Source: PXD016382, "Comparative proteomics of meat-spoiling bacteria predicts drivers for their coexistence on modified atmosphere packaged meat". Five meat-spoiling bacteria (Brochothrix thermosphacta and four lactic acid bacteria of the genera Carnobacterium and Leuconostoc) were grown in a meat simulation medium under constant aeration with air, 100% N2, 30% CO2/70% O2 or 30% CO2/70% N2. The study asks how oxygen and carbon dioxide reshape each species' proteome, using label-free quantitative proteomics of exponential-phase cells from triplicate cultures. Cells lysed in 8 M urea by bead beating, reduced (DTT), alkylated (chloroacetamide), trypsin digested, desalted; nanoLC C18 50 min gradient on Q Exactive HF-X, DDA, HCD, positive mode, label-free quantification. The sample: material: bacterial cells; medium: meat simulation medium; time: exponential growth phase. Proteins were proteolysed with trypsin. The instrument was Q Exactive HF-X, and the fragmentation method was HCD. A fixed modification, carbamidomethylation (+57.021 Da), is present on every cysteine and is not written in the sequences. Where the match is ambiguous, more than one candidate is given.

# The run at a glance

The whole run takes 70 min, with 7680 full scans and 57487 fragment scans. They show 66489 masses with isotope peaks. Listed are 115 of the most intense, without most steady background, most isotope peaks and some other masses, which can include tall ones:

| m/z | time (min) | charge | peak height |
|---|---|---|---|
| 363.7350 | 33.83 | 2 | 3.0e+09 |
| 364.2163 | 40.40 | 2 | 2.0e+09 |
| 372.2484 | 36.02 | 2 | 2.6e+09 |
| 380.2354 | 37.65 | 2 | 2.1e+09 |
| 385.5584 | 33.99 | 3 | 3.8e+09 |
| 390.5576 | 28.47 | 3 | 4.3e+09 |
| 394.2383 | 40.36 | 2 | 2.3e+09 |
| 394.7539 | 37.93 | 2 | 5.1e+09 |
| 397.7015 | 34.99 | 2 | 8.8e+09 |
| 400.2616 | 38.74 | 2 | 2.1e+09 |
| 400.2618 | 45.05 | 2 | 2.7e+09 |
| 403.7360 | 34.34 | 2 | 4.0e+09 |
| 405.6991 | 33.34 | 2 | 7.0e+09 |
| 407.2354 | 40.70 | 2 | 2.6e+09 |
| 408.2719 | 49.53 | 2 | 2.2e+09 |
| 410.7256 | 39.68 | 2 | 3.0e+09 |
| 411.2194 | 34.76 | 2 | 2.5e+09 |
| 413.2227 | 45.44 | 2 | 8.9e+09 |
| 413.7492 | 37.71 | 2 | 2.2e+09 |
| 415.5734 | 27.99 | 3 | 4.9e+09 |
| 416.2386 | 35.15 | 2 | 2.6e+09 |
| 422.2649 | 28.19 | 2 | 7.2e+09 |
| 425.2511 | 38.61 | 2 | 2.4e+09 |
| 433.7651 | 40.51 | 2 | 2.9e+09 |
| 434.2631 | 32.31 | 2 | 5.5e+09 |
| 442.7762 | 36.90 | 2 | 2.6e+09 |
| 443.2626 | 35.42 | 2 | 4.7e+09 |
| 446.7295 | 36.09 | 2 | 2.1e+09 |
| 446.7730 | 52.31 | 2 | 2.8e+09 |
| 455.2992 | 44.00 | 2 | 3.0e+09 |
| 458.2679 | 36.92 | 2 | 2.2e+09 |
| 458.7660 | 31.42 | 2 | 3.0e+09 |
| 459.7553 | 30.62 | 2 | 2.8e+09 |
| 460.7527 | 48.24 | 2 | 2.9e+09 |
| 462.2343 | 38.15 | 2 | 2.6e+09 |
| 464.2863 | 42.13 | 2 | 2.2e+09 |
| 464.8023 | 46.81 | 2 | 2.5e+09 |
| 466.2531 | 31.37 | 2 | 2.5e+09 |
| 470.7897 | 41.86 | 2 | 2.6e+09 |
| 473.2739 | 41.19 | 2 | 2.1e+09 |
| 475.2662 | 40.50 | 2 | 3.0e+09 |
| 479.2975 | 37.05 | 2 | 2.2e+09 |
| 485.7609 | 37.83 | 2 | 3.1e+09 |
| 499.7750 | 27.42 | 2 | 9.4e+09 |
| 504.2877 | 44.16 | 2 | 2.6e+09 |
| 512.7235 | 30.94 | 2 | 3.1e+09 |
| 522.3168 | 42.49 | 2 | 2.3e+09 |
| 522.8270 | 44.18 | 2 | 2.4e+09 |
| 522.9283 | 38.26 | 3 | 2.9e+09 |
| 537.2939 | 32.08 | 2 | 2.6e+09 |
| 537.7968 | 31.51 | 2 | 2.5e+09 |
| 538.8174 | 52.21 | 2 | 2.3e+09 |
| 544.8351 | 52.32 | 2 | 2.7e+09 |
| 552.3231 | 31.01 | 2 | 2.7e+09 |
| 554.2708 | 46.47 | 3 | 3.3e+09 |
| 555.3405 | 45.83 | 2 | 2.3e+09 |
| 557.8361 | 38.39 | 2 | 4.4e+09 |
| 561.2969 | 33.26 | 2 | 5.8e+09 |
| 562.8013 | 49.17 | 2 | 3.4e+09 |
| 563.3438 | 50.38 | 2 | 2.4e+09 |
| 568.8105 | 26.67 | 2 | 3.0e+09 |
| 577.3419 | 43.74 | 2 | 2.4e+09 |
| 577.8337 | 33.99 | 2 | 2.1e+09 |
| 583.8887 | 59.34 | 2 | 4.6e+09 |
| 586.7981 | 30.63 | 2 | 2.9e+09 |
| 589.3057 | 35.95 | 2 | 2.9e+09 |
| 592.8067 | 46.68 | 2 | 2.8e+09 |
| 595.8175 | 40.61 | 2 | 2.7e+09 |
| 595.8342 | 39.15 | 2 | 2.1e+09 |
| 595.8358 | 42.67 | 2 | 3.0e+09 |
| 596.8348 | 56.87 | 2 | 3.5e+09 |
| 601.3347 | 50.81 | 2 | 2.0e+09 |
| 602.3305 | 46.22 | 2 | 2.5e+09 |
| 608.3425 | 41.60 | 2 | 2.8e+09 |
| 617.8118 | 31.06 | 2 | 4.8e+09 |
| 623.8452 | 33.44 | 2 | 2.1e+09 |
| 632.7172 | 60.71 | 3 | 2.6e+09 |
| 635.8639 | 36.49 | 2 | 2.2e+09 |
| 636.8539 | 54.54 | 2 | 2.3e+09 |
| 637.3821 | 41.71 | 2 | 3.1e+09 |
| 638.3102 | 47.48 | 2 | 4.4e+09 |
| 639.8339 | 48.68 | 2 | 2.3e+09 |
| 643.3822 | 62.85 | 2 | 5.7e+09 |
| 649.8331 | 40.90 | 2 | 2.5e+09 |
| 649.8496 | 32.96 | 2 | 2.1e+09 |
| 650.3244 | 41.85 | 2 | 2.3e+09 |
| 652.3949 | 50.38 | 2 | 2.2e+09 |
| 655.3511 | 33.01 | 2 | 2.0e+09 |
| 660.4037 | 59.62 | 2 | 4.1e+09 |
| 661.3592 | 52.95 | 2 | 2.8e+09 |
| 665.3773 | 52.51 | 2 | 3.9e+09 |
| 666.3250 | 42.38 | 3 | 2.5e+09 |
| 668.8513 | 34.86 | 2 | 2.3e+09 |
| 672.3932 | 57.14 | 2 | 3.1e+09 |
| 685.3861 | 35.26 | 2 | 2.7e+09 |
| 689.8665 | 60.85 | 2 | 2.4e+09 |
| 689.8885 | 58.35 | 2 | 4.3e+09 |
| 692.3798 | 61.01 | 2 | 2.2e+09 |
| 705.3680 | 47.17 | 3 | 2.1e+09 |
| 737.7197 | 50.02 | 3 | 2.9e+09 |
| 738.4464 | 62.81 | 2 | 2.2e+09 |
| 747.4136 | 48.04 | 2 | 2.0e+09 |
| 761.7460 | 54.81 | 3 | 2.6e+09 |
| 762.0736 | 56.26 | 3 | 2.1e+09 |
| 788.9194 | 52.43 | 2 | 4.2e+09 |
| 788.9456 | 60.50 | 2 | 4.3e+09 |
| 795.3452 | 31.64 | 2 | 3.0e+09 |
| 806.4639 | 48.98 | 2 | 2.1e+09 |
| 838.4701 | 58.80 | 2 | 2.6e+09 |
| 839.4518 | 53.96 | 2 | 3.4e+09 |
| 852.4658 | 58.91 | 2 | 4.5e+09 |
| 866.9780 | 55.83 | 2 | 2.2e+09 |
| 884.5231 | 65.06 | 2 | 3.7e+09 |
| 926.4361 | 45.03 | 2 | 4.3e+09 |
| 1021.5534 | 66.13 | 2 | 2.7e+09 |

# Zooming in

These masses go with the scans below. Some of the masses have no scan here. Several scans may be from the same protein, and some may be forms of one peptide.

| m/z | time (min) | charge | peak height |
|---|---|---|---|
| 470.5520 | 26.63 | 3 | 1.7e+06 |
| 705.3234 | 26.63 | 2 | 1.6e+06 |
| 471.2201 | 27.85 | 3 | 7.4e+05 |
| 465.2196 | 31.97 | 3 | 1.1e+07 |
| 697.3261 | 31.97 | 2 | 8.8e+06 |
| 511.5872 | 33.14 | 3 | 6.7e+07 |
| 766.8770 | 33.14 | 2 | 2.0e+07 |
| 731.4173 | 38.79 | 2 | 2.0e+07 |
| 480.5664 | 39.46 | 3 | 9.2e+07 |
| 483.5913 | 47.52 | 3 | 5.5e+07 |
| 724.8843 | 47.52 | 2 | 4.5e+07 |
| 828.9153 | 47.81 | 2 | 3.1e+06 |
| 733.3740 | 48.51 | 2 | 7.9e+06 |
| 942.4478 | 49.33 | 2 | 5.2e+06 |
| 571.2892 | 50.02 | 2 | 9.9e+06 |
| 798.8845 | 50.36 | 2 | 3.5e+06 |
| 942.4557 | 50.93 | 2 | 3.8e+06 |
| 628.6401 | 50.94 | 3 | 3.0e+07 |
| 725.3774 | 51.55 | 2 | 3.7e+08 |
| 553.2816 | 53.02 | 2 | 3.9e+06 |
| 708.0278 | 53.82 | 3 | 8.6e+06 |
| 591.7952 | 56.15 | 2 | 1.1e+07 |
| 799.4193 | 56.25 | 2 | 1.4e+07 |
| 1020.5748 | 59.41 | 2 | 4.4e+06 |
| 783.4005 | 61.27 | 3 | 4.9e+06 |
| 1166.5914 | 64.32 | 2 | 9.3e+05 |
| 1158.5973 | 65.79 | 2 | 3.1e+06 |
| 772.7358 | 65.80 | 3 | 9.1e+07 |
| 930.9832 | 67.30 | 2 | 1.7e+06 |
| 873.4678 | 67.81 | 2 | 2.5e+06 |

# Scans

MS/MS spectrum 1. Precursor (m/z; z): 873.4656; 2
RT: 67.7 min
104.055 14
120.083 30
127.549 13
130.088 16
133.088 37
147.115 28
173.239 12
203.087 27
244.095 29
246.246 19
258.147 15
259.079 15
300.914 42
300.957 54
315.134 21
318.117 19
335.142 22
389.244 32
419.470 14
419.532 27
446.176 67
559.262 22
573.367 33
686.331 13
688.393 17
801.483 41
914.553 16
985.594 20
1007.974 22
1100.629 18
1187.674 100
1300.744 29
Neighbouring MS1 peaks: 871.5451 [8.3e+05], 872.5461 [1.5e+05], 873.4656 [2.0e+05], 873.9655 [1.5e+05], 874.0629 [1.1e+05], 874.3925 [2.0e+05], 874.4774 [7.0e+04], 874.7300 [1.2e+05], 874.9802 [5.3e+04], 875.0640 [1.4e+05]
Ion assignments:
y1+: 147.115
y3+: 389.244
y5+: 573.367
y6+: 688.393
y7+: 801.483
y8+: 914.553
y9+: 985.594
y10+: 1100.629
y11+: 1187.674
y12+: 1300.744
b2+: 203.087
b3+: 318.117
b4+: 446.176
b5+: 559.262
y1-NH3+: 130.088
y2-H2O+: 258.147
int DQ: 244.095
int ADQ: 315.134
Imm-M: 104.055
Proposed peptide: MADQISDAILDAILEK - 0.99
Protein: S-adenosylmethionine synthase (metK, A0A1D2LKG8)

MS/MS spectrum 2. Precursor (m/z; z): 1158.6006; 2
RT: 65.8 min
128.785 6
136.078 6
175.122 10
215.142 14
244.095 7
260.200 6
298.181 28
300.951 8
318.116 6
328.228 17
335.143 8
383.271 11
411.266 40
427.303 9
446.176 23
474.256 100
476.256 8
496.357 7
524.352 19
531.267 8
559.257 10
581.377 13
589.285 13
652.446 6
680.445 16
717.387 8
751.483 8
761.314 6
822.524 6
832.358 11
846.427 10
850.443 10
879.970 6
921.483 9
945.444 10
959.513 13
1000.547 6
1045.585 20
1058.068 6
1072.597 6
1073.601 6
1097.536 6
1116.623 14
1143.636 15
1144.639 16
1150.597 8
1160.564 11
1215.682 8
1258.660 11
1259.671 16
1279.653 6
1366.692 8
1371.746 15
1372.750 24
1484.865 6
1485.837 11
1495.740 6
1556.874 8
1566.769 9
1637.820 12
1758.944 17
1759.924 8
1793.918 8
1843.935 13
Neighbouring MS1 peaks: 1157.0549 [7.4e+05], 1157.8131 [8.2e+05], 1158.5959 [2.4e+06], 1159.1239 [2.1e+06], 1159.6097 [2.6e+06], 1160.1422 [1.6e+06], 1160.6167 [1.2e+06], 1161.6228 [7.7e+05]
Against scan 1, the neutral mass is about 570.27 Da heavier. Shared peaks include that scan's b3+, b4+ and b5+. Moved by the same mass: scan 1's y1+ to 717.387 (y6+ here), y3+ to 959.513 (y8+ here), y5+ to 1143.636 (y10+ here), y6+ to 1258.660 (y11+ here), y7+ to 1371.746 (y12+ here).
Ion assignments:
y1+: 175.122
y4+: 474.256
y5+: 589.285
y6+: 717.387
y7+: 846.427
y8+: 959.513
y9+: 1072.597
y10+: 1143.636
y11+: 1258.660
y12+: 1371.746
b3+: 318.116
b4+: 446.176
b5+: 559.257
b7+: 761.314
b8+: 832.358
b9+: 945.444
a5+: 531.267
y9+ iso1: 1073.601
y10+ iso1: 1144.639
y11+ iso1: 1259.671
Proposed peptide: MADQISDAILDAILEKDPMAR - 0.99
Protein: S-adenosylmethionine synthase (metK, A0A1D2LKG8)
Apparently also in the isolation window: SPLLIGVAAESNMLASDAM(+15.99)AVIK, charge 2, m/z 1159.14; its peaks: y2+ 260.200, b3+ 298.181, b4+ 411.266, b5+ 524.352, b6+ 581.377, b7+ 680.445, b8+ 751.483, b9+ 822.524, y8+ 850.443, y9+ 921.483, y12+ 1279.653, y13+ 1366.692, y14+ 1495.740, y15+ 1566.769, y16+ 1637.820

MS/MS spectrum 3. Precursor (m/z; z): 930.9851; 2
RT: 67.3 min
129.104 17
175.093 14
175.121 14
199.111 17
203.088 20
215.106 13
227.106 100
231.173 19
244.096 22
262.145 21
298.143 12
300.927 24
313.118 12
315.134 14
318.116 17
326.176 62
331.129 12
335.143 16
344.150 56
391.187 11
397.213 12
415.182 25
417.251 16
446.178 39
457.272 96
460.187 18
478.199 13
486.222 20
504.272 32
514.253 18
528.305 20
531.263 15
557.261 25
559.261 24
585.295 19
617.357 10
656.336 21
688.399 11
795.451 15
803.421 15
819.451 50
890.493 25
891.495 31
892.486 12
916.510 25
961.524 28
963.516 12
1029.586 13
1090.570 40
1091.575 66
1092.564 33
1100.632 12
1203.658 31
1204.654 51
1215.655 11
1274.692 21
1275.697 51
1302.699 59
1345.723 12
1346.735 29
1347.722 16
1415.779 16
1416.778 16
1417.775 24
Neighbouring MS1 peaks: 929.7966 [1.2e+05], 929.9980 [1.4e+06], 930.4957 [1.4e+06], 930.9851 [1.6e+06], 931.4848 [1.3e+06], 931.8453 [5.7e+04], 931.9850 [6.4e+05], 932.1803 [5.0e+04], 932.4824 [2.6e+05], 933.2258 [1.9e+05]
Against scan 1, the neutral mass is about 115.04 Da heavier. The peaks in common include that scan's b2+, b3+, b4+ and b5+. Shifted by that mass: scan 1's y3+ to 504.272 (y4+ here), y5+ to 688.399 (y6+ here), y6+ to 803.421 (y7+ here), y7+ to 916.510 (y8+ here), y8+ to 1029.586 (y9+ here).
Ion assignments:
y2+: 262.145
y3+: 391.187
y4+: 504.272
y5+: 617.357
y6+: 688.399
y7+: 803.421
y8+: 916.510
y9+: 1029.586
y10+: 1100.632
y11+: 1215.655
y12+: 1302.699
y13+: 1415.779
b2+: 203.088
b3+: 318.116
b4+: 446.178
b5+: 559.261
a2+: 175.093
a5+: 531.263
int ADQ: 315.134
y13+ iso1: 1416.778
y13+ iso2: 1417.775
Proposed peptide: MADQISDAILDAILEKD - 0.99
Protein: S-adenosylmethionine synthase (metK, A0A1D2LKG8)

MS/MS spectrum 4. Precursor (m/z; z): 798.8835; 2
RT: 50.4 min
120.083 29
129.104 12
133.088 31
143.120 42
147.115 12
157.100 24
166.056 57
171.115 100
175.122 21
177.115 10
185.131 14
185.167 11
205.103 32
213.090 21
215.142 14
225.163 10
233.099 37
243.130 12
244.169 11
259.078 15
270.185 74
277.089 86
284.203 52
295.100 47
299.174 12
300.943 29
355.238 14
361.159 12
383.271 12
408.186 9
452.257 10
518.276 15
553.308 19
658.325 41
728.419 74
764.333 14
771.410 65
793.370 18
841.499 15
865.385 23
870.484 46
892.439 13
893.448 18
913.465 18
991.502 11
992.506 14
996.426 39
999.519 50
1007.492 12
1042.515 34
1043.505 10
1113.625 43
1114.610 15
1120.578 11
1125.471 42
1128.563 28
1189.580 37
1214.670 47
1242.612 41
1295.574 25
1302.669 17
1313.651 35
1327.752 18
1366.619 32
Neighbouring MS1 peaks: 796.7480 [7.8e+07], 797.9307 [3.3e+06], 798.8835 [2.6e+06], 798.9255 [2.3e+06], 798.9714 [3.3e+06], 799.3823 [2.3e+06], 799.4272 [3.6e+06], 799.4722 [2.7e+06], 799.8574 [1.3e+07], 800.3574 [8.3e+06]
Ion assignments:
y1+: 166.056
y2+: 295.100
y3+: 408.186
b2+: 215.142
b8+: 913.465
b9+: 1042.515
b10+: 1189.580
b11+: 1302.669
y2-H2O+: 277.089
Imm-F: 120.083
Proposed peptide: LTNHGYNIEFIEM(+15.99) - 0.99
Protein: DNA-directed RNA polymerase subunit epsilon (rnpZA, A0A1D2KQ32)

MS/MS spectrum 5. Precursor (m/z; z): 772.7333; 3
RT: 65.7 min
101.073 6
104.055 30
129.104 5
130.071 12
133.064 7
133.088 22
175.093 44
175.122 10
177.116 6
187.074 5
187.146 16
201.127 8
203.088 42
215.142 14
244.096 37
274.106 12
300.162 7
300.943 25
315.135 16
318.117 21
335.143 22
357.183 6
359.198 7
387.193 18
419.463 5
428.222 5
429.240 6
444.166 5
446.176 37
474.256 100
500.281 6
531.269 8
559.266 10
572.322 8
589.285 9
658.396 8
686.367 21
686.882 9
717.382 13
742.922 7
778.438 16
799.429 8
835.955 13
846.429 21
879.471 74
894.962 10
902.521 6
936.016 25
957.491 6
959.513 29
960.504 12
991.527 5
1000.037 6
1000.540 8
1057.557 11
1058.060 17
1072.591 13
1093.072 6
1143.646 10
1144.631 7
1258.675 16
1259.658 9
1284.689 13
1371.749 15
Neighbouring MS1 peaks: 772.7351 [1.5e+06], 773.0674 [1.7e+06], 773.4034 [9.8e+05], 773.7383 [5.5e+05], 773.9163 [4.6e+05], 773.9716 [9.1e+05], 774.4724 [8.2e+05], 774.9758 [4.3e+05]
The same neutral mass as scan 2, at another charge and at about the same time. Recurring here: that scan's y5+, y6+, y7+, y8+, y9+, y10+, y11+ and y12+.
Ion assignments:
y1+: 175.122
y4+: 474.256
y5+: 589.285
y6+: 717.382
y6++: 359.198
y7+: 846.429
y8+: 959.513
y9+: 1072.591
y10+: 1143.646
y10++: 572.322
y11+: 1258.675
y12+: 1371.749
y13++: 742.922
y14++: 778.438
y15++: 835.955
y16++: 879.471
y17++: 936.016
y18++: 1000.037
y19++: 1057.557
y20++: 1093.072
b2+: 203.088
b3+: 318.117
b4+: 446.176
b5+: 559.266
y18-NH3++: 991.527
a2+: 175.093
a5+: 531.269
int AD: 187.074
int IS: 201.127
int DQ: 244.096
int SDA: 274.106
int DAI: 300.162
int ADQ: 315.135
int DQI: 357.183
int ISDA: 387.193
int ADQI: 428.222
Imm-Q: 101.073
Imm-M: 104.055
y18++ iso1: 1000.540
y19++ iso1: 1058.060
Proposed peptide: MADQISDAILDAILEKDPMAR - 0.99
Protein: S-adenosylmethionine synthase (metK, A0A1D2LKG8)

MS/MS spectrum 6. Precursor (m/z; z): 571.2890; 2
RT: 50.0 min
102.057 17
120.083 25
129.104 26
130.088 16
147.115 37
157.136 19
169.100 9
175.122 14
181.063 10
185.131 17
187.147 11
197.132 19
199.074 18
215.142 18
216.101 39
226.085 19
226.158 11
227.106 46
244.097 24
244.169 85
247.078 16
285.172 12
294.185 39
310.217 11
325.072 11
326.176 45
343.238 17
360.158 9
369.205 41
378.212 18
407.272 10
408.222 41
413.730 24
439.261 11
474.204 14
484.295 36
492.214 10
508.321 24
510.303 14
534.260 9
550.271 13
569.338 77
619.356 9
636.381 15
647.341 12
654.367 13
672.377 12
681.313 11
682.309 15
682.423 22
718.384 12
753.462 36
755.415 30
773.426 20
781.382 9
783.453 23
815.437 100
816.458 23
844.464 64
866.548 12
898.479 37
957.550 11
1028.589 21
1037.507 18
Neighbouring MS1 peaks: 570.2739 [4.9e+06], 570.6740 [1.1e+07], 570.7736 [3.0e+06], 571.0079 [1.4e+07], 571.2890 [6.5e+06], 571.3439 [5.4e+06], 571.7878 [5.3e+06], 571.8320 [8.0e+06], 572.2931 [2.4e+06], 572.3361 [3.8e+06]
Ion assignments:
y1+: 147.115
y2+: 294.185
y3+: 407.272
y4+: 508.321
y5+: 636.381
y6+: 783.453
y7+: 898.479
b2+: 244.097
y1-H2O+: 129.104
y1-NH3+: 130.088
y5-NH3+: 619.356
b2-H2O+: 226.085
a2+: 216.101
int DFQT: 492.214
Imm-E: 102.057
Imm-F: 120.083
Proposed peptide: NEDFQTIFK - 0.99
Protein: Ribonuclease P protein component (rnpA, A0A1D2JZ89)

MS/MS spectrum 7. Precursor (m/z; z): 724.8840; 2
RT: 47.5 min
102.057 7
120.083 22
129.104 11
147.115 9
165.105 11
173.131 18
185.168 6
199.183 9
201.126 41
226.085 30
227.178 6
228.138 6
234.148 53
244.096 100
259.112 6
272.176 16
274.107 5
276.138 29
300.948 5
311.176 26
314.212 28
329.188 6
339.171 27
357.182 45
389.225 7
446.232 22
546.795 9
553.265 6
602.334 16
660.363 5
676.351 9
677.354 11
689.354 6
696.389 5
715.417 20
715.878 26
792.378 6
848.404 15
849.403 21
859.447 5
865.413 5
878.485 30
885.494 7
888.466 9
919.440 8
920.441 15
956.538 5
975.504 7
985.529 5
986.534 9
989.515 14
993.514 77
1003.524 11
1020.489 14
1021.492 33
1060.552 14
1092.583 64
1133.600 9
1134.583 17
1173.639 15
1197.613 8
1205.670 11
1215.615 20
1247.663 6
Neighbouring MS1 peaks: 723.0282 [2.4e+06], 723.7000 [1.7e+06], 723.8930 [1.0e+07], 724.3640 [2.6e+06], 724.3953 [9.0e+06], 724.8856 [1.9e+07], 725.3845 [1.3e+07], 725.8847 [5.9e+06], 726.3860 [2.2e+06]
Ion assignments:
y1+: 147.115
y2+: 234.148
y4+: 446.232
y5+: 602.334
y6+: 715.417
y7+: 878.485
y8+: 993.514
y9+: 1092.583
y9++: 546.795
y10+: 1205.670
y11++: 660.363
b2+: 244.096
b3+: 357.182
b10+: 1215.615
y1-H2O+: 129.104
y8-H2O+: 975.504
b2-H2O+: 226.085
b3-H2O+: 339.171
b5-H2O+: 553.265
b8-H2O+: 985.529
b10-H2O+: 1197.613
a1+: 102.057
a3+: 329.188
precursor-H2O++: 715.878
int NI: 228.138
Proposed peptide: ENIVDYLRPDSK - 0.99
Protein: S-adenosylmethionine synthase (metK, A0A1D2LKG8)

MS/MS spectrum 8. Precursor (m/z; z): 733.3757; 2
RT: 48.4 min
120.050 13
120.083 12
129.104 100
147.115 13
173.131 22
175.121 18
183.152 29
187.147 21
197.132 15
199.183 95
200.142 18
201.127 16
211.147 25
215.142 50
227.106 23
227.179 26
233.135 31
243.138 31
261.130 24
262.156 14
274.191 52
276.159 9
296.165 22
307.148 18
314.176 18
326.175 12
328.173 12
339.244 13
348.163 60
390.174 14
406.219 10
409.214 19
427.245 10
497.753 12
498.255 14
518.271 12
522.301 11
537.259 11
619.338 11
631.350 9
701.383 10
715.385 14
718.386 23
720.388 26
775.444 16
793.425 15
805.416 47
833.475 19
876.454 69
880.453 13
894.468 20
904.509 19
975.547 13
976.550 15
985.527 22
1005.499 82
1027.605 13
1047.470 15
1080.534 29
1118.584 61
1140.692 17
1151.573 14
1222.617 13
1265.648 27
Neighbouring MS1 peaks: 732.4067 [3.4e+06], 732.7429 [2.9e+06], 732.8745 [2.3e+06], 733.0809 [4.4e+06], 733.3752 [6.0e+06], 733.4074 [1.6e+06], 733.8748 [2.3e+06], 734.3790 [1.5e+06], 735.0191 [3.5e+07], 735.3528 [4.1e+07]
Ion assignments:
y1+: 175.121
y2+: 274.191
y5+: 631.350
y6+: 718.386
y7+: 805.416
y8+: 876.454
y9+: 1005.499
y10+: 1118.584
b2+: 201.127
b3+: 348.163
a2+: 173.131
int IEA-H2O: 296.165
int IEA: 314.176
int M(+15.99)IE: 390.174
Proposed peptide: SLM(+15.99)IEASSIEDVR - 0.99
Protein: DNA-directed RNA polymerase subunit epsilon (rnpZA, A0A1D2KQ32)

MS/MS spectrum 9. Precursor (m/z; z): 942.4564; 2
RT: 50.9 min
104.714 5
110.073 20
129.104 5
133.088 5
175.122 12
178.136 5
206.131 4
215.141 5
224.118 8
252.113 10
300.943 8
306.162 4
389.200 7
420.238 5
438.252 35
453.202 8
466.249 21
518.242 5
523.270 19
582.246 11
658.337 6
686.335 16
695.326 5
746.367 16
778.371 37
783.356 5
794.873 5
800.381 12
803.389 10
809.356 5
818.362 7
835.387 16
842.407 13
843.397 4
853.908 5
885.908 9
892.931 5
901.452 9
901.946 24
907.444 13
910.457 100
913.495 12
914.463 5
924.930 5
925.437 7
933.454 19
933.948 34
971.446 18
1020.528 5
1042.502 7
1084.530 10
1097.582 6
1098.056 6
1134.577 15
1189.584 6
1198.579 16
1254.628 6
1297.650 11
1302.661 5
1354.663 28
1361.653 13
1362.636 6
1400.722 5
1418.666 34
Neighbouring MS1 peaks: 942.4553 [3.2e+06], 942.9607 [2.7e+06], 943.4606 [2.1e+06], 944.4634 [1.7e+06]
Compared with scan 4, the neutral mass is about 287.15 Da heavier. Shared peaks include scan 4's b2+, b9+, b10+ and b11+. Moved by the same mass: scan 4's y1+ to 453.202 (y3+ here), y2+ to 582.246 (y4+ here), y3+ to 695.326 (y5+ here).
Ion assignments:
y1+: 175.122
y2+: 306.162
y3+: 453.202
y4+: 582.246
y5+: 695.326
y6+: 842.407
y7+: 971.446
y8+: 1084.530
y9+: 1198.579
y10+: 1361.653
y11+: 1418.666
y12++: 778.371
y13++: 835.387
y14++: 885.908
b2+: 215.141
b4+: 466.249
b5+: 523.270
b6+: 686.335
b7+: 800.381
b9+: 1042.502
b10+: 1189.584
b11+: 1302.661
y3-CH4SO+: 389.200
y7-CH4SO+: 907.444
y8-CH4SO+: 1020.528
y9-CH4SO+: 1134.577
y10-CH4SO+: 1297.650
y11-CH4SO+: 1354.663
y12-CH4SO++: 746.367
y13-CH4SO++: 803.389
y14-CH4SO++: 853.908
b7-NH3+: 783.356
a4+: 438.252
a6+: 658.337
precursor-CH4SO++: 910.457
precursor-H2O++: 933.454
precursor-NH3++: 933.948
int NH-CO: 224.118
int NH: 252.113
Imm-H: 110.073
Proposed peptide: LTNHGYNIEFIEM(+15.99)MR - 0.85; or LTNHGYNIEFIEMM(+15.99)R - 0.15
The peaks do not settle the modification site.
Protein: DNA-directed RNA polymerase subunit epsilon (rnpZA, A0A1D2KQ32)

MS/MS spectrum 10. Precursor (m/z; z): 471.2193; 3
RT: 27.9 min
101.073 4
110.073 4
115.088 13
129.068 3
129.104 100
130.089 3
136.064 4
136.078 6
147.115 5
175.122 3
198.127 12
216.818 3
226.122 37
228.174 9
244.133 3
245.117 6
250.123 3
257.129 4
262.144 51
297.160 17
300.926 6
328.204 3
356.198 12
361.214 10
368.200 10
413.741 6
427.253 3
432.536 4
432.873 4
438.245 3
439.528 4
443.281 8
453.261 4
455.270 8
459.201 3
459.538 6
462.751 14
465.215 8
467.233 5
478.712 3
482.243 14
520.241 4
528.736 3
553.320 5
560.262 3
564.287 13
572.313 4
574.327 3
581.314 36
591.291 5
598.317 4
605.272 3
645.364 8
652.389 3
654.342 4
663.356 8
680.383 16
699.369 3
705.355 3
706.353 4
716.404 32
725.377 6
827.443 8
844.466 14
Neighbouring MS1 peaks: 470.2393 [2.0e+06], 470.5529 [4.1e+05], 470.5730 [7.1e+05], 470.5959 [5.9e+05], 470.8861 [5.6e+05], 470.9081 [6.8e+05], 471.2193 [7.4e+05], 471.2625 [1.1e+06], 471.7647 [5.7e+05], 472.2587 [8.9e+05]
Ion assignments: none made
Proposed peptide: not identified

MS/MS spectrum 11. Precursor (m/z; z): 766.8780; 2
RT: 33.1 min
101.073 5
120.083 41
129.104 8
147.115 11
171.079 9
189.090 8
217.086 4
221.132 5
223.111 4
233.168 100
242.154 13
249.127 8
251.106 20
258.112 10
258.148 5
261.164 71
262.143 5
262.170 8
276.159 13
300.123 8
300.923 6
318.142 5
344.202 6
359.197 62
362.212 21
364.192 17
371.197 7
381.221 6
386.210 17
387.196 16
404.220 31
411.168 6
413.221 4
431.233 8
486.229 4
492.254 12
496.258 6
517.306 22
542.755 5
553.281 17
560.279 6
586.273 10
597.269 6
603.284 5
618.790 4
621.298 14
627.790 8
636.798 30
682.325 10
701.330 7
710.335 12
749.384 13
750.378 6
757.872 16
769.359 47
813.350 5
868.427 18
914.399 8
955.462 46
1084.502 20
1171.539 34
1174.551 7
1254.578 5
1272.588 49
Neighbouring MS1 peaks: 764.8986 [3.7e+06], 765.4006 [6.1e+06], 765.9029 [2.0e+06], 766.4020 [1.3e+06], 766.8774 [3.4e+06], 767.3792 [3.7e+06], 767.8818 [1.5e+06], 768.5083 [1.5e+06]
Ion assignments:
y1+: 147.115
y2+: 262.143
y3+: 359.197
y4+: 496.258
y5+: 553.281
y6+: 682.325
y7+: 769.359
y8+: 868.427
y9+: 955.462
y10+: 1084.502
y10++: 542.755
y11+: 1171.539
y11++: 586.273
y12+: 1272.588
y12++: 636.798
y13++: 710.335
b2+: 261.164
b3+: 362.212
b11+: 1174.551
y1-H2O+: 129.104
y12-H2O+: 1254.578
y12-H2O++: 627.790
y13-H2O++: 701.330
b3-H2O+: 344.202
b4-H2O+: 431.233
b5-H2O+: 560.279
a2+: 233.168
precursor-H2O++: 757.872
int TS-H2O: 171.079
int TS: 189.090
int SE: 217.086
int FT-CO: 221.132
int FT: 249.127
int SEGH: 411.168
Imm-F: 120.083
Proposed peptide: LFTSESVSEGHPDK - 0.99
Protein: S-adenosylmethionine synthase (metK, A0A1D2LKG8)

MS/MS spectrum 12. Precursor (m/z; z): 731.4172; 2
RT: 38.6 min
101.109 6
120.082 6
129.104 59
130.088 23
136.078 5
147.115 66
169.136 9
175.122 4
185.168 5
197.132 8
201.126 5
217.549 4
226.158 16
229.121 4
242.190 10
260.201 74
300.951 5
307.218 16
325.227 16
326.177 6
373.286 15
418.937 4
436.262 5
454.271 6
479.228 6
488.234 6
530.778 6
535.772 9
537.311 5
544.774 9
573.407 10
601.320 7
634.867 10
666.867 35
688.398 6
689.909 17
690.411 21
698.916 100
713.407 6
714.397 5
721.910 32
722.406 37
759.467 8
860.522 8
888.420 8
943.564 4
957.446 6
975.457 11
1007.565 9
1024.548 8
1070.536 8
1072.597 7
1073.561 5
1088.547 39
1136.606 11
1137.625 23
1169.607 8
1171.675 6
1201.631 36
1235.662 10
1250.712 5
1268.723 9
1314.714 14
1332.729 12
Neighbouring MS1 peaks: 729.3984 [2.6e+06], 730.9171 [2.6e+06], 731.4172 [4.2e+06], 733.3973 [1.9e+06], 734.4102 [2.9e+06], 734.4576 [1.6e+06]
Ion assignments: none made
Proposed peptide: no reliable match

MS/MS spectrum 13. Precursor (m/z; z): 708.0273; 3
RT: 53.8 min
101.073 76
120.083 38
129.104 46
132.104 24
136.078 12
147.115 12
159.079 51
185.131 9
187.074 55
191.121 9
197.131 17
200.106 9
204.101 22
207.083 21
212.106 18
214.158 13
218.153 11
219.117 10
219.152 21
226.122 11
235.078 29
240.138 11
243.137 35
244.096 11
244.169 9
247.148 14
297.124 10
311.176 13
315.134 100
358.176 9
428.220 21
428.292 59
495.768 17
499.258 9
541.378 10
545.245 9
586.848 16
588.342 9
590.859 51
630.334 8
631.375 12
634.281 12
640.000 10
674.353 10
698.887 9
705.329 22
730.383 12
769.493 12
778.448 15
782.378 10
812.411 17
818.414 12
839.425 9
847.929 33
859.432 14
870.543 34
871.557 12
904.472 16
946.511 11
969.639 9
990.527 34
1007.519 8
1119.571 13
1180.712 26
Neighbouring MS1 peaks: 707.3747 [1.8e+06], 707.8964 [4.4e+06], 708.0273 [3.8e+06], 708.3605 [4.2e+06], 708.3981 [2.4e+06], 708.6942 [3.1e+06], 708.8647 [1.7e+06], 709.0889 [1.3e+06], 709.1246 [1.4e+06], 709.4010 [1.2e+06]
Ion assignments:
y1+: 132.104
y5+: 631.375
y6+: 778.448
y8+: 990.527
y8++: 495.768
y11++: 674.353
y13++: 812.411
y14++: 847.929
y15++: 904.472
b2+: 187.074
b3+: 315.134
b4+: 428.220
b5+: 499.258
y2-H2O+: 243.137
b3-H2O+: 297.124
a2+: 159.079
int KND: 358.176
int PDFKLE: 730.383
Imm-Q: 101.073
Imm-F: 120.083
Proposed peptide: DAQIAFEKNDPDFKLEEI - 0.99
Protein: DNA-directed RNA polymerase subunit epsilon (rnpZA, A0A1D2KQ32)
Apparently also in the isolation window: M(+15.99)SPNVTDIIPIAK, charge 2, m/z 707.90; its peaks: y1+ 147.115, y2+ 218.153, b2+ 235.078, y4+ 428.292, y5+ 541.378, b5+ 545.245, y7+ 769.493, y8+ 870.543, y11+ 1180.712

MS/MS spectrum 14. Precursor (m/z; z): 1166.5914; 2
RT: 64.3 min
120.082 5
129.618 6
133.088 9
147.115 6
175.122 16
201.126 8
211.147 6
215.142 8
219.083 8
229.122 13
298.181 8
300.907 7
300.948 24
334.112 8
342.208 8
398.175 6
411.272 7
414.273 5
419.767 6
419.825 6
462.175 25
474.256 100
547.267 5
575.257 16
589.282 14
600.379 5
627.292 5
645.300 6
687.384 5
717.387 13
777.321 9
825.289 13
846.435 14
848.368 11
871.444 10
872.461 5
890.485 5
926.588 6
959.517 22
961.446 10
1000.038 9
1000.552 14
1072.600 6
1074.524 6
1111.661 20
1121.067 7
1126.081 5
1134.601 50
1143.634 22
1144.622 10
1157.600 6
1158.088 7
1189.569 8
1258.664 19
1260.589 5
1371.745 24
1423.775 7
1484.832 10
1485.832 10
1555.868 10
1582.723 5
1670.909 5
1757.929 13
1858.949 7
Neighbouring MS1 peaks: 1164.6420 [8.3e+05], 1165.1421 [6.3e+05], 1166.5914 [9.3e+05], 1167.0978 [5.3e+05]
Against scan 2, this peptide measures about 15.98 Da heavier. Shared peaks include scan 2's y5+, y6+, y7+, y8+, y9+, y10+, y11+ and y12+. Shifted by that mass: that scan's b9+ to 961.446.
Ion assignments:
y1+: 175.122
y4+: 474.256
y5+: 589.282
y6+: 717.387
y7+: 846.435
y8+: 959.517
y9+: 1072.600
y10+: 1143.634
y11+: 1258.664
y12+: 1371.745
y13+: 1484.832
y14+: 1555.868
y15+: 1670.909
y16+: 1757.929
y18++: 1000.038
b2+: 219.083
b3+: 334.112
b4+: 462.175
b5+: 575.257
b7+: 777.321
b8+: 848.368
b9+: 961.446
b10+: 1074.524
b11+: 1189.569
b12+: 1260.589
b16++: 872.461
b17+: 1858.949
b4-CH4SO+: 398.175
precursor-CH4SO++: 1134.601
precursor-H2O++: 1157.600
precursor-NH3++: 1158.088
int IS: 201.126
int LD: 229.122
int ILD: 342.208
y13+ iso1: 1485.832
Proposed peptide: M(+15.99)ADQISDAILDAILEKDPMAR - 0.90
Protein: S-adenosylmethionine synthase (metK, A0A1D2LKG8)

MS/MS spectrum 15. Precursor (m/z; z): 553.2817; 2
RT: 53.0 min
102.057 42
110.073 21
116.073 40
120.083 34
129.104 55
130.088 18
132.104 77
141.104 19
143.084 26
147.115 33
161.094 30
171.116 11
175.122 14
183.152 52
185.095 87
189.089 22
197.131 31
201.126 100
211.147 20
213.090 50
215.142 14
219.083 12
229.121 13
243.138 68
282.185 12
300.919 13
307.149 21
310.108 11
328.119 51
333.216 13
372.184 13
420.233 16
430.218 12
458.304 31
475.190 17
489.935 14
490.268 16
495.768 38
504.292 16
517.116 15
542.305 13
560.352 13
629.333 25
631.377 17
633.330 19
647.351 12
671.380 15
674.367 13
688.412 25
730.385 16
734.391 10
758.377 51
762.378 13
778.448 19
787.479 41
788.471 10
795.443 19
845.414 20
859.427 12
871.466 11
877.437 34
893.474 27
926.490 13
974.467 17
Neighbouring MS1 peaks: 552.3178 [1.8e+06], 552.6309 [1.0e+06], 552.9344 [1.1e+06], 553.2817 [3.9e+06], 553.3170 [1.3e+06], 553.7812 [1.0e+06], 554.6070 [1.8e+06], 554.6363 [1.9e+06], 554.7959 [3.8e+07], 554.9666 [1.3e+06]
Relative to scan 13, this peptide measures about 1016.51 Da lighter. Shared peaks include that scan's y1+, y5+, y6+ and y8++.
Ion assignments:
y1+: 132.104
y5+: 631.377
y6+: 778.448
y7+: 893.474
y8++: 495.768
b2+: 213.090
b3+: 328.119
b4+: 475.190
b7+: 845.414
b8+: 974.467
y2-H2O+: 243.138
y3-H2O+: 372.184
b3-H2O+: 310.108
a2+: 185.095
int DFKL: 504.292
int PDFKLE: 730.385
Imm-E: 102.057
Imm-F: 120.083
Proposed peptide: DPDFKLEEI - 0.99
Protein: DNA-directed RNA polymerase subunit epsilon (rnpZA, A0A1D2KQ32)

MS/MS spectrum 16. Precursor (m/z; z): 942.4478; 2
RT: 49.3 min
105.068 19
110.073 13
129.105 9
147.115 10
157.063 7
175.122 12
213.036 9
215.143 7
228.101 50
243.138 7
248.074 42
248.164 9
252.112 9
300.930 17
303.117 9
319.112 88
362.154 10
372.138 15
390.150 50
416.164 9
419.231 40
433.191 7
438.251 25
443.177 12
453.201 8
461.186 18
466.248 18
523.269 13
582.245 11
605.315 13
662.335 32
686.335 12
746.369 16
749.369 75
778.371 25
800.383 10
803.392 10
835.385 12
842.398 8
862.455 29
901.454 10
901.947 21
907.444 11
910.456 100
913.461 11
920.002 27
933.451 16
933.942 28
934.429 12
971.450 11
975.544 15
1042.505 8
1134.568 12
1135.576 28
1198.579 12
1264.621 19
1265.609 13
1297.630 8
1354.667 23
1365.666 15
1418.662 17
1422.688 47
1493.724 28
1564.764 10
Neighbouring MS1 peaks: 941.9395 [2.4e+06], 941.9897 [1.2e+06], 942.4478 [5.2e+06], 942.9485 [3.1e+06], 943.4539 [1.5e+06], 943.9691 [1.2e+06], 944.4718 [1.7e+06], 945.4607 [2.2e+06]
Ion assignments:
y1+: 175.122
y3+: 453.201
y4+: 582.245
y6+: 842.398
y7+: 971.450
y9+: 1198.579
y11+: 1418.662
y12++: 778.371
y13++: 835.385
b2+: 215.143
b4+: 466.248
b5+: 523.269
b6+: 686.335
b7+: 800.383
b8+: 913.461
b9+: 1042.505
y7-CH4SO+: 907.444
y11-CH4SO+: 1354.667
y12-CH4SO++: 746.369
y13-CH4SO++: 803.392
a4+: 438.251
precursor-CH4SO++: 910.456
precursor-H2O++: 933.451
precursor-NH3++: 933.942
Imm-H: 110.073
Proposed peptide: LTNHGYNIEFIEM(+15.99)MR - 0.45; or LTNHGYNIEFIEMM(+15.99)R - 0.45
The peaks do not settle the modification site.
Protein: DNA-directed RNA polymerase subunit epsilon (rnpZA, A0A1D2KQ32)
Apparently also in the isolation window: SCAAAGTECLISGWGNTK, charge 2, m/z 941.92; its peaks: y1+ 147.115, b2+ 248.074, y2+ 248.164, b3+ 319.112, b4+ 390.150, y4+ 419.231, b5+ 461.186, y5+ 605.315, y6+ 662.335, y7+ 749.369, y8+ 862.455, y9+ 975.544, y10+ 1135.576, y11+ 1264.621, y12+ 1365.666, y13+ 1422.688, y14+ 1493.724, y15+ 1564.764

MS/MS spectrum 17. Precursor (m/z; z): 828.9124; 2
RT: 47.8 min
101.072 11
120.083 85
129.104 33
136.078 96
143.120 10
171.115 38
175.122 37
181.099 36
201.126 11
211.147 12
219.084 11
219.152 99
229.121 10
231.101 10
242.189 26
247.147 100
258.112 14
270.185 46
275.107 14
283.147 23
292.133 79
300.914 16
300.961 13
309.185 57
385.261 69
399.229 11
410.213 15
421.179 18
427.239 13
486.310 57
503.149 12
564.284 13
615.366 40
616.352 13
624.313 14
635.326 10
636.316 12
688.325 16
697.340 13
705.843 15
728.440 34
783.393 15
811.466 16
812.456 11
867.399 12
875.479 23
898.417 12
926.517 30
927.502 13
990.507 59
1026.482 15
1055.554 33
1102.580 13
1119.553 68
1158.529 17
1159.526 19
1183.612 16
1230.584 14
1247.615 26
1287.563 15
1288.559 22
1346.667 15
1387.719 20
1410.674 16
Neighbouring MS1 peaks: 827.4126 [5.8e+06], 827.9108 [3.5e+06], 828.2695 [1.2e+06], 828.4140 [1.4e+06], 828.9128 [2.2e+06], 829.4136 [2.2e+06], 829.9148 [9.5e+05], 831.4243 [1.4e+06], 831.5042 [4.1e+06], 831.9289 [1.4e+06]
Ion assignments:
y1+: 175.122
y3+: 385.261
y4+: 486.310
y6+: 728.440
y7+: 875.479
y8+: 990.507
y9+: 1119.553
y10+: 1247.615
y10++: 624.313
y11+: 1410.674
y11++: 705.843
b2+: 247.147
b3+: 410.213
y9-CH4SO+: 1055.554
y10-CH4SO+: 1183.612
y10-NH3+: 1230.584
a2+: 219.152
int PL: 211.147
int ET: 231.101
int QE: 258.112
int YQ: 292.133
int YQE: 421.179
Imm-Q: 101.072
Imm-F: 120.083
Imm-Y: 136.078
Proposed peptide: VFYQEN(+0.98)M(+15.99)IETPLR - 0.99
Protein: DNA-directed RNA polymerase subunit epsilon (rnpZA, A0A1D2KQ32)

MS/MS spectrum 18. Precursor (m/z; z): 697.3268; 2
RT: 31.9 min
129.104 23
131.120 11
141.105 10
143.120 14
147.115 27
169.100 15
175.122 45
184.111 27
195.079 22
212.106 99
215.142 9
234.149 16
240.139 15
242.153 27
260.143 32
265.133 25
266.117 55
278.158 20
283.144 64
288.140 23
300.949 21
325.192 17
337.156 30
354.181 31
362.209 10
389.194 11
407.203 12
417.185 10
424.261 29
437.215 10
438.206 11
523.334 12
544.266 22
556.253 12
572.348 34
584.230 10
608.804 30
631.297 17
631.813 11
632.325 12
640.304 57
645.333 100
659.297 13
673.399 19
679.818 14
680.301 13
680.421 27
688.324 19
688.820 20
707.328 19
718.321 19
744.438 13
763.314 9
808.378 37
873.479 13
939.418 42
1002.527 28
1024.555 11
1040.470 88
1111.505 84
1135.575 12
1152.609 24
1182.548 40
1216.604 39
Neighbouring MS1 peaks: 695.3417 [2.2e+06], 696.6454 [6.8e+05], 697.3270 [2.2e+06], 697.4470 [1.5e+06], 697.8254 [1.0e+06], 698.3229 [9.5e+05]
Ion assignments:
y1+: 147.115
y2+: 278.158
y3+: 407.203
y4+: 544.266
y5+: 707.328
y6+: 808.378
y7+: 939.418
y8+: 1040.470
y9+: 1111.505
y9++: 556.253
y10+: 1182.548
y11++: 640.304
b2+: 212.106
b3+: 283.144
b4+: 354.181
y1-H2O+: 129.104
y3-H2O+: 389.194
y11-H2O++: 631.297
b2-NH3+: 195.079
b3-H2O+: 265.133
b3-NH3+: 266.117
b4-NH3+: 337.156
b5-NH3+: 438.206
a2+: 184.111
precursor-H2O++: 688.324
precursor-NH3++: 688.820
int PA-CO: 141.105
int PA: 169.100
int PAA: 240.139
Proposed peptide: NPAATMTYHEMK - 0.99
Protein: Ribonuclease P protein component (rnpA, A0A1D2JZ89)

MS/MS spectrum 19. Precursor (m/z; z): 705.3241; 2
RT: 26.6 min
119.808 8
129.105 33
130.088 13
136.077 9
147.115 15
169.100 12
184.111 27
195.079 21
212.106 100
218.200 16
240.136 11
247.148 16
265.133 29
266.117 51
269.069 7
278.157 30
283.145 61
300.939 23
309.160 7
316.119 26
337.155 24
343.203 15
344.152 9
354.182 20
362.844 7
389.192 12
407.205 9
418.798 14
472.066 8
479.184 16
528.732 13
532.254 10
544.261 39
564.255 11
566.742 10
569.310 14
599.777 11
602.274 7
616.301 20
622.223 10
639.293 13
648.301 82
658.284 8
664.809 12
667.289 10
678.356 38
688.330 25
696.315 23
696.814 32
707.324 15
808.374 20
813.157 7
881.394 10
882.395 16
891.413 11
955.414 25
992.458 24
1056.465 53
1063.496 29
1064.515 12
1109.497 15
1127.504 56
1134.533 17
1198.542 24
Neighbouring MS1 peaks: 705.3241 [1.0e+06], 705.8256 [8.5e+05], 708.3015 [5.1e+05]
Relative to scan 18, the neutral mass is about 15.99 Da heavier. Recurring here: scan 18's b3+, b4+, y1+, y2+, y3+, y4+, y5+ and y6+. Moved by the same mass, divided by the ion's charge: scan 18's y7+ to 955.414, y8+ to 1056.465, y9+ to 1127.504, y9++ to 564.255, y10+ to 1198.542.
Ion assignments:
y1+: 147.115
y2+: 278.157
y3+: 407.205
y4+: 544.261
y5+: 707.324
y6+: 808.374
y7+: 955.414
y8+: 1056.465
y8++: 528.732
y9+: 1127.504
y9++: 564.255
y10+: 1198.542
y10++: 599.777
y11++: 648.301
b2+: 212.106
b3+: 283.145
b4+: 354.182
b6+: 602.274
b10++: 566.742
y1-H2O+: 129.105
y1-NH3+: 130.088
y3-H2O+: 389.192
y7-CH4SO+: 891.413
y8-CH4SO+: 992.458
y9-CH4SO+: 1063.496
y9-H2O+: 1109.497
y9-CH4SO++: 532.254
y10-CH4SO+: 1134.533
y11-CH4SO++: 616.301
y11-H2O++: 639.293
b2-NH3+: 195.079
b3-H2O+: 265.133
b3-NH3+: 266.117
b4-NH3+: 337.155
a2+: 184.111
precursor-H2O++: 696.315
precursor-NH3++: 696.814
int PA: 169.100
int PAA: 240.136
Imm-Y: 136.077
Proposed peptide: NPAATM(+15.99)TYHEMK - 0.99
Protein: Ribonuclease P protein component (rnpA, A0A1D2JZ89)

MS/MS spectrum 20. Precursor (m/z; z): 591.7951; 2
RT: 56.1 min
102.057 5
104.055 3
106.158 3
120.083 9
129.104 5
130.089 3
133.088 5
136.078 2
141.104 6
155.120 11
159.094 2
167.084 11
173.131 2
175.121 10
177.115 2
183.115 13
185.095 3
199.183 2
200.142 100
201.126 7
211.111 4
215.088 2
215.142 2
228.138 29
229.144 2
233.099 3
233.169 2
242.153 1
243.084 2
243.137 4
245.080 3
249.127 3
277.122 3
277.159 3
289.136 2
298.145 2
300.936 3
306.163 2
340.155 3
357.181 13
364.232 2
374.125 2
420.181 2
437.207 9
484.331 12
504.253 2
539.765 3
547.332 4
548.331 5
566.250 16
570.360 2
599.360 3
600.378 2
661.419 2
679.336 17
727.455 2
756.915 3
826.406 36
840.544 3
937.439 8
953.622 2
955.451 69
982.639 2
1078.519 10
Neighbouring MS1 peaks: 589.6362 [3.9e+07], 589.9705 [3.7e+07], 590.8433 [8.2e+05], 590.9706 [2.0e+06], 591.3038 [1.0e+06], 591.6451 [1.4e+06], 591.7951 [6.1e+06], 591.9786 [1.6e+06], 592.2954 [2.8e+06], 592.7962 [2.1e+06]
Ion assignments:
y1+: 175.121
y2+: 306.163
y3+: 437.207
y4+: 566.250
y5+: 679.336
y6+: 826.406
y7+: 955.451
b2+: 228.138
b3+: 357.181
b4+: 504.253
y2-NH3+: 289.136
y3-NH3+: 420.181
y7-H2O+: 937.439
b2-NH3+: 211.111
b3-NH3+: 340.155
a2+: 200.142
int IE-CO: 215.142
int IE: 243.137
int EF-CO: 249.127
int EF: 277.122
Imm-E: 102.057
Imm-M: 104.055
Imm-F: 120.083
Proposed peptide: NIEFIEMMR - 0.99
Protein: DNA-directed RNA polymerase subunit epsilon (rnpZA, A0A1D2KQ32)

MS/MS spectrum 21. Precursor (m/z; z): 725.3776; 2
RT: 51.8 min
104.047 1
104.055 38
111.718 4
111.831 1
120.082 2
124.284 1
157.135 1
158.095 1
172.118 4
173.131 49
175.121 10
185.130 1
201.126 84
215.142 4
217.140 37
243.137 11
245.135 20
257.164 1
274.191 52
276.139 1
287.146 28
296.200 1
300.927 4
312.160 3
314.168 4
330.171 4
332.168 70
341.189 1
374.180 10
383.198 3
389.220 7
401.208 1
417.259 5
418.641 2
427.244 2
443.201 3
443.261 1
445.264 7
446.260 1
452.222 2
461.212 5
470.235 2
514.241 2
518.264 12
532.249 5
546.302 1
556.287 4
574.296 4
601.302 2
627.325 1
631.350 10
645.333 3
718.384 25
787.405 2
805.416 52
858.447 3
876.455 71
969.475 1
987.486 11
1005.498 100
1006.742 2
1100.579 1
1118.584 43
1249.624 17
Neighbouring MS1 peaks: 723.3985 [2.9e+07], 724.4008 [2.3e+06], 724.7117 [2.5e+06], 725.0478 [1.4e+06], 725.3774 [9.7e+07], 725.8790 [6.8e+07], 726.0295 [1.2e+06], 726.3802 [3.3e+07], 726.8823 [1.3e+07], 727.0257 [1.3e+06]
Compared with scan 8, the neutral mass is about 16.00 Da lighter. Shared peaks include scan 8's y1+, y2+, y5+, y6+, y7+, y8+, y9+ and y10+. Moved by the same mass: scan 8's b3+ to 332.168.
Ion assignments:
y1+: 175.121
y2+: 274.191
y3+: 389.220
y4+: 518.264
y5+: 631.350
y6+: 718.384
y7+: 805.416
y8+: 876.455
y9+: 1005.498
y10+: 1118.584
y11+: 1249.624
b2+: 201.126
b3+: 332.168
b5+: 574.296
b6+: 645.333
y1-NH3+: 158.095
y2-NH3+: 257.164
y7-H2O+: 787.405
y8-H2O+: 858.447
y9-H2O+: 987.486
y10-H2O+: 1100.579
b4-H2O+: 427.244
b5-H2O+: 556.287
b6-H2O+: 627.325
a2+: 173.131
a5+: 546.302
int IE-CO: 215.142
int LM-CO: 217.140
int IE: 243.137
int LM: 245.135
int SIE-H2O: 312.160
int SIE: 330.171
int MIE: 374.180
int IEAS: 401.208
Imm-M: 104.055
Proposed peptide: SLMIEASSIEDVR - 0.99
Protein: DNA-directed RNA polymerase subunit epsilon (rnpZA, A0A1D2KQ32)

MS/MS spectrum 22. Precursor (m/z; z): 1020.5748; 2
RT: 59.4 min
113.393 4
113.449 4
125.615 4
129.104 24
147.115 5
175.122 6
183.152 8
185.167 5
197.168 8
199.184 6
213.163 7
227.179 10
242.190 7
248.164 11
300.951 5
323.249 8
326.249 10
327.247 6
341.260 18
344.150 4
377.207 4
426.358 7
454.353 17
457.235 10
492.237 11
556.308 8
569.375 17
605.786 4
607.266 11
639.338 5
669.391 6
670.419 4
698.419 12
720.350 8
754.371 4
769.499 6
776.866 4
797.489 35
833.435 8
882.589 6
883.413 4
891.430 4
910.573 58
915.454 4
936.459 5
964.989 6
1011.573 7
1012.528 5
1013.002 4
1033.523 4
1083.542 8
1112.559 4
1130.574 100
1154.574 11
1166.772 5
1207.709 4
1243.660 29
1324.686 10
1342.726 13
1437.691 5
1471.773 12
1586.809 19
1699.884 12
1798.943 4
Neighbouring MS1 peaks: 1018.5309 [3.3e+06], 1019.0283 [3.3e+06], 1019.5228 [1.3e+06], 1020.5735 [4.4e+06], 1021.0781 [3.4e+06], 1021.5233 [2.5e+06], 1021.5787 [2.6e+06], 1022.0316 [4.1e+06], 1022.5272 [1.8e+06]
Ion assignments:
y1+: 147.115
y2+: 248.164
y3+: 377.207
y4+: 492.237
y5+: 607.266
y6+: 720.350
y7+: 833.435
y9+: 1033.523
y10+: 1130.574
y11+: 1243.660
y12+: 1342.726
y13+: 1471.773
y14+: 1586.809
y15+: 1699.884
y16+: 1798.943
b2+: 242.190
b3+: 341.260
b5+: 569.375
b6+: 698.419
b7+: 797.489
b8+: 910.573
b11+: 1207.709
y1-H2O+: 129.104
y10-H2O+: 1112.559
b3-H2O+: 323.249
a6+: 670.419
precursor-H2O++: 1011.573
int LV-CO: 185.167
int LL-CO: 199.184
int LV: 213.163
int LL: 227.179
int LVI: 326.249
int DEV: 344.150
int VIDE: 457.235
Proposed peptide: KLVIDEVIPAELLDDETK - 0.99
Protein: S-adenosylmethionine synthase (metK, A0A1D2LKG8)

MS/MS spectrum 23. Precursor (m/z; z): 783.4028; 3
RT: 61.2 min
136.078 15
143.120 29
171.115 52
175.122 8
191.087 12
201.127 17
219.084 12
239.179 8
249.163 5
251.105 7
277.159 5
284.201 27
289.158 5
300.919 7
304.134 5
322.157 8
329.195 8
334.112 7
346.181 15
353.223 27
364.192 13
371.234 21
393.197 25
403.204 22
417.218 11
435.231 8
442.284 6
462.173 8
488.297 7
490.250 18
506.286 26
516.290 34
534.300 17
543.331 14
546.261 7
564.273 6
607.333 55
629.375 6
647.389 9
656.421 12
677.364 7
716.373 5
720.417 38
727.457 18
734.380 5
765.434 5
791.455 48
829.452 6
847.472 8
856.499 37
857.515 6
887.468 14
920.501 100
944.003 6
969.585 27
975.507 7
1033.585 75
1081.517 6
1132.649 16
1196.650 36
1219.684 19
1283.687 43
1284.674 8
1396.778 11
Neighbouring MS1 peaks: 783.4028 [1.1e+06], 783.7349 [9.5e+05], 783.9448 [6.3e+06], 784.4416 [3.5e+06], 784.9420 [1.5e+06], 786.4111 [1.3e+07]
Against scan 14, this peptide measures about 16.02 Da heavier. Recurring here: scan 14's b2+, b3+, b4+ and y1+.
Ion assignments:
y1+: 175.122
y3+: 393.197
y4+: 490.250
y8+: 975.507
y16++: 887.468
y17++: 944.003
b2+: 219.084
b3+: 334.112
b4+: 462.173
y3-CH4SO+: 329.195
a2+: 191.087
Proposed peptide: M(+15.99)ADQISDAILDAILEKDPM(+15.99)AR - 0.90
Protein: S-adenosylmethionine synthase (metK, A0A1D2LKG8)
Apparently also in the isolation window: AVLSYIEAITLAM(+15.99)R, charge 2, m/z 783.94; its peaks: b2+ 171.115, b3+ 284.201, y2+ 322.157, b4+ 371.234, y4+ 506.286, b5+ 534.300, y5+ 607.333, b6+ 647.389, y6+ 720.417, y7+ 791.455, b8+ 847.472, y8+ 920.501, y9+ 1033.585, y10+ 1196.650, y11+ 1283.687, y12+ 1396.778

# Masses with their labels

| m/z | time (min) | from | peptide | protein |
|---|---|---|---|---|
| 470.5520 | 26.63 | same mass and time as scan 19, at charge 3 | NPAATM(+15.99)TYHEMK | rnpA |
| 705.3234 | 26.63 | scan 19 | NPAATM(+15.99)TYHEMK | rnpA |
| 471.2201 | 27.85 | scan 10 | unlabelled | - |
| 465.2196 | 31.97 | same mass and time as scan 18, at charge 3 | NPAATMTYHEMK | rnpA |
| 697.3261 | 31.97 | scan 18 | NPAATMTYHEMK | rnpA |
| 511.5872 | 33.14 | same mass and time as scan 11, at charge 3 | LFTSESVSEGHPDK | metK |
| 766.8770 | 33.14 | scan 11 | LFTSESVSEGHPDK | metK |
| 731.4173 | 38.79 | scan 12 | unlabelled | - |
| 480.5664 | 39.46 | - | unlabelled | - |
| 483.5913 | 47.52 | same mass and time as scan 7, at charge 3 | ENIVDYLRPDSK | metK |
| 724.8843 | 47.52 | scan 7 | ENIVDYLRPDSK | metK |
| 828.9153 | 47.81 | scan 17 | VFYQEN(+0.98)M(+15.99)IETPLR | rnpZA |
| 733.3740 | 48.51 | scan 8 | SLM(+15.99)IEASSIEDVR | rnpZA |
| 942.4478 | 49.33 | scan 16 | LTNHGYNIEFIEM(+15.99)MR (site uncertain) | rnpZA |
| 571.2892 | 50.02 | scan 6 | NEDFQTIFK | rnpA |
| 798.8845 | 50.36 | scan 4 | LTNHGYNIEFIEM(+15.99) | rnpZA |
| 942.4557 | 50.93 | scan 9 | LTNHGYNIEFIEM(+15.99)MR (site uncertain) | rnpZA |
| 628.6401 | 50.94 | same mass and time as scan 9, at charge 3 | LTNHGYNIEFIEM(+15.99)MR (site uncertain) | rnpZA |
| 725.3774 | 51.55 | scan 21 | SLMIEASSIEDVR | rnpZA |
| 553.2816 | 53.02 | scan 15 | DPDFKLEEI | rnpZA |
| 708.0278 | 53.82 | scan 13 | DAQIAFEKNDPDFKLEEI | rnpZA |
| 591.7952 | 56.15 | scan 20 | NIEFIEMMR | rnpZA |
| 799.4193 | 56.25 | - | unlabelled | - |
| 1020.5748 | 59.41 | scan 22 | KLVIDEVIPAELLDDETK | metK |
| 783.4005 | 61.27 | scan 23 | M(+15.99)ADQISDAILDAILEKDPM(+15.99)AR | metK |
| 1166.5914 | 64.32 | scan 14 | M(+15.99)ADQISDAILDAILEKDPMAR | metK |
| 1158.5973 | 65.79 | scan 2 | MADQISDAILDAILEKDPMAR | metK |
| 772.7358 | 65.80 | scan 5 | MADQISDAILDAILEKDPMAR | metK |
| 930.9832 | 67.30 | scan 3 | MADQISDAILDAILEKD | metK |
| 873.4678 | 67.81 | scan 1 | MADQISDAILDAILEK | metK |

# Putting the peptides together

- Scans 1, 2, 3, 5, 7, 11, 14, 22 and 23: 6 peptides of S-adenosylmethionine synthase (metK, A0A1D2LKG8). These scans cover residues 7-41, 168-179 and 219-236 of its 398 residues.
- Scans 4, 8, 9, 13, 15, 16, 17, 20 and 21: 7 peptides of DNA-directed RNA polymerase subunit epsilon (rnpZA, A0A1D2KQ32). These scans cover residues 5-17, 22-34 and 37-69 of its 69 residues.
- Scans 6, 18 and 19: 2 peptides of Ribonuclease P protein component (rnpA, A0A1D2JZ89). These scans cover residues 10-18 and 89-100 of its 118 residues.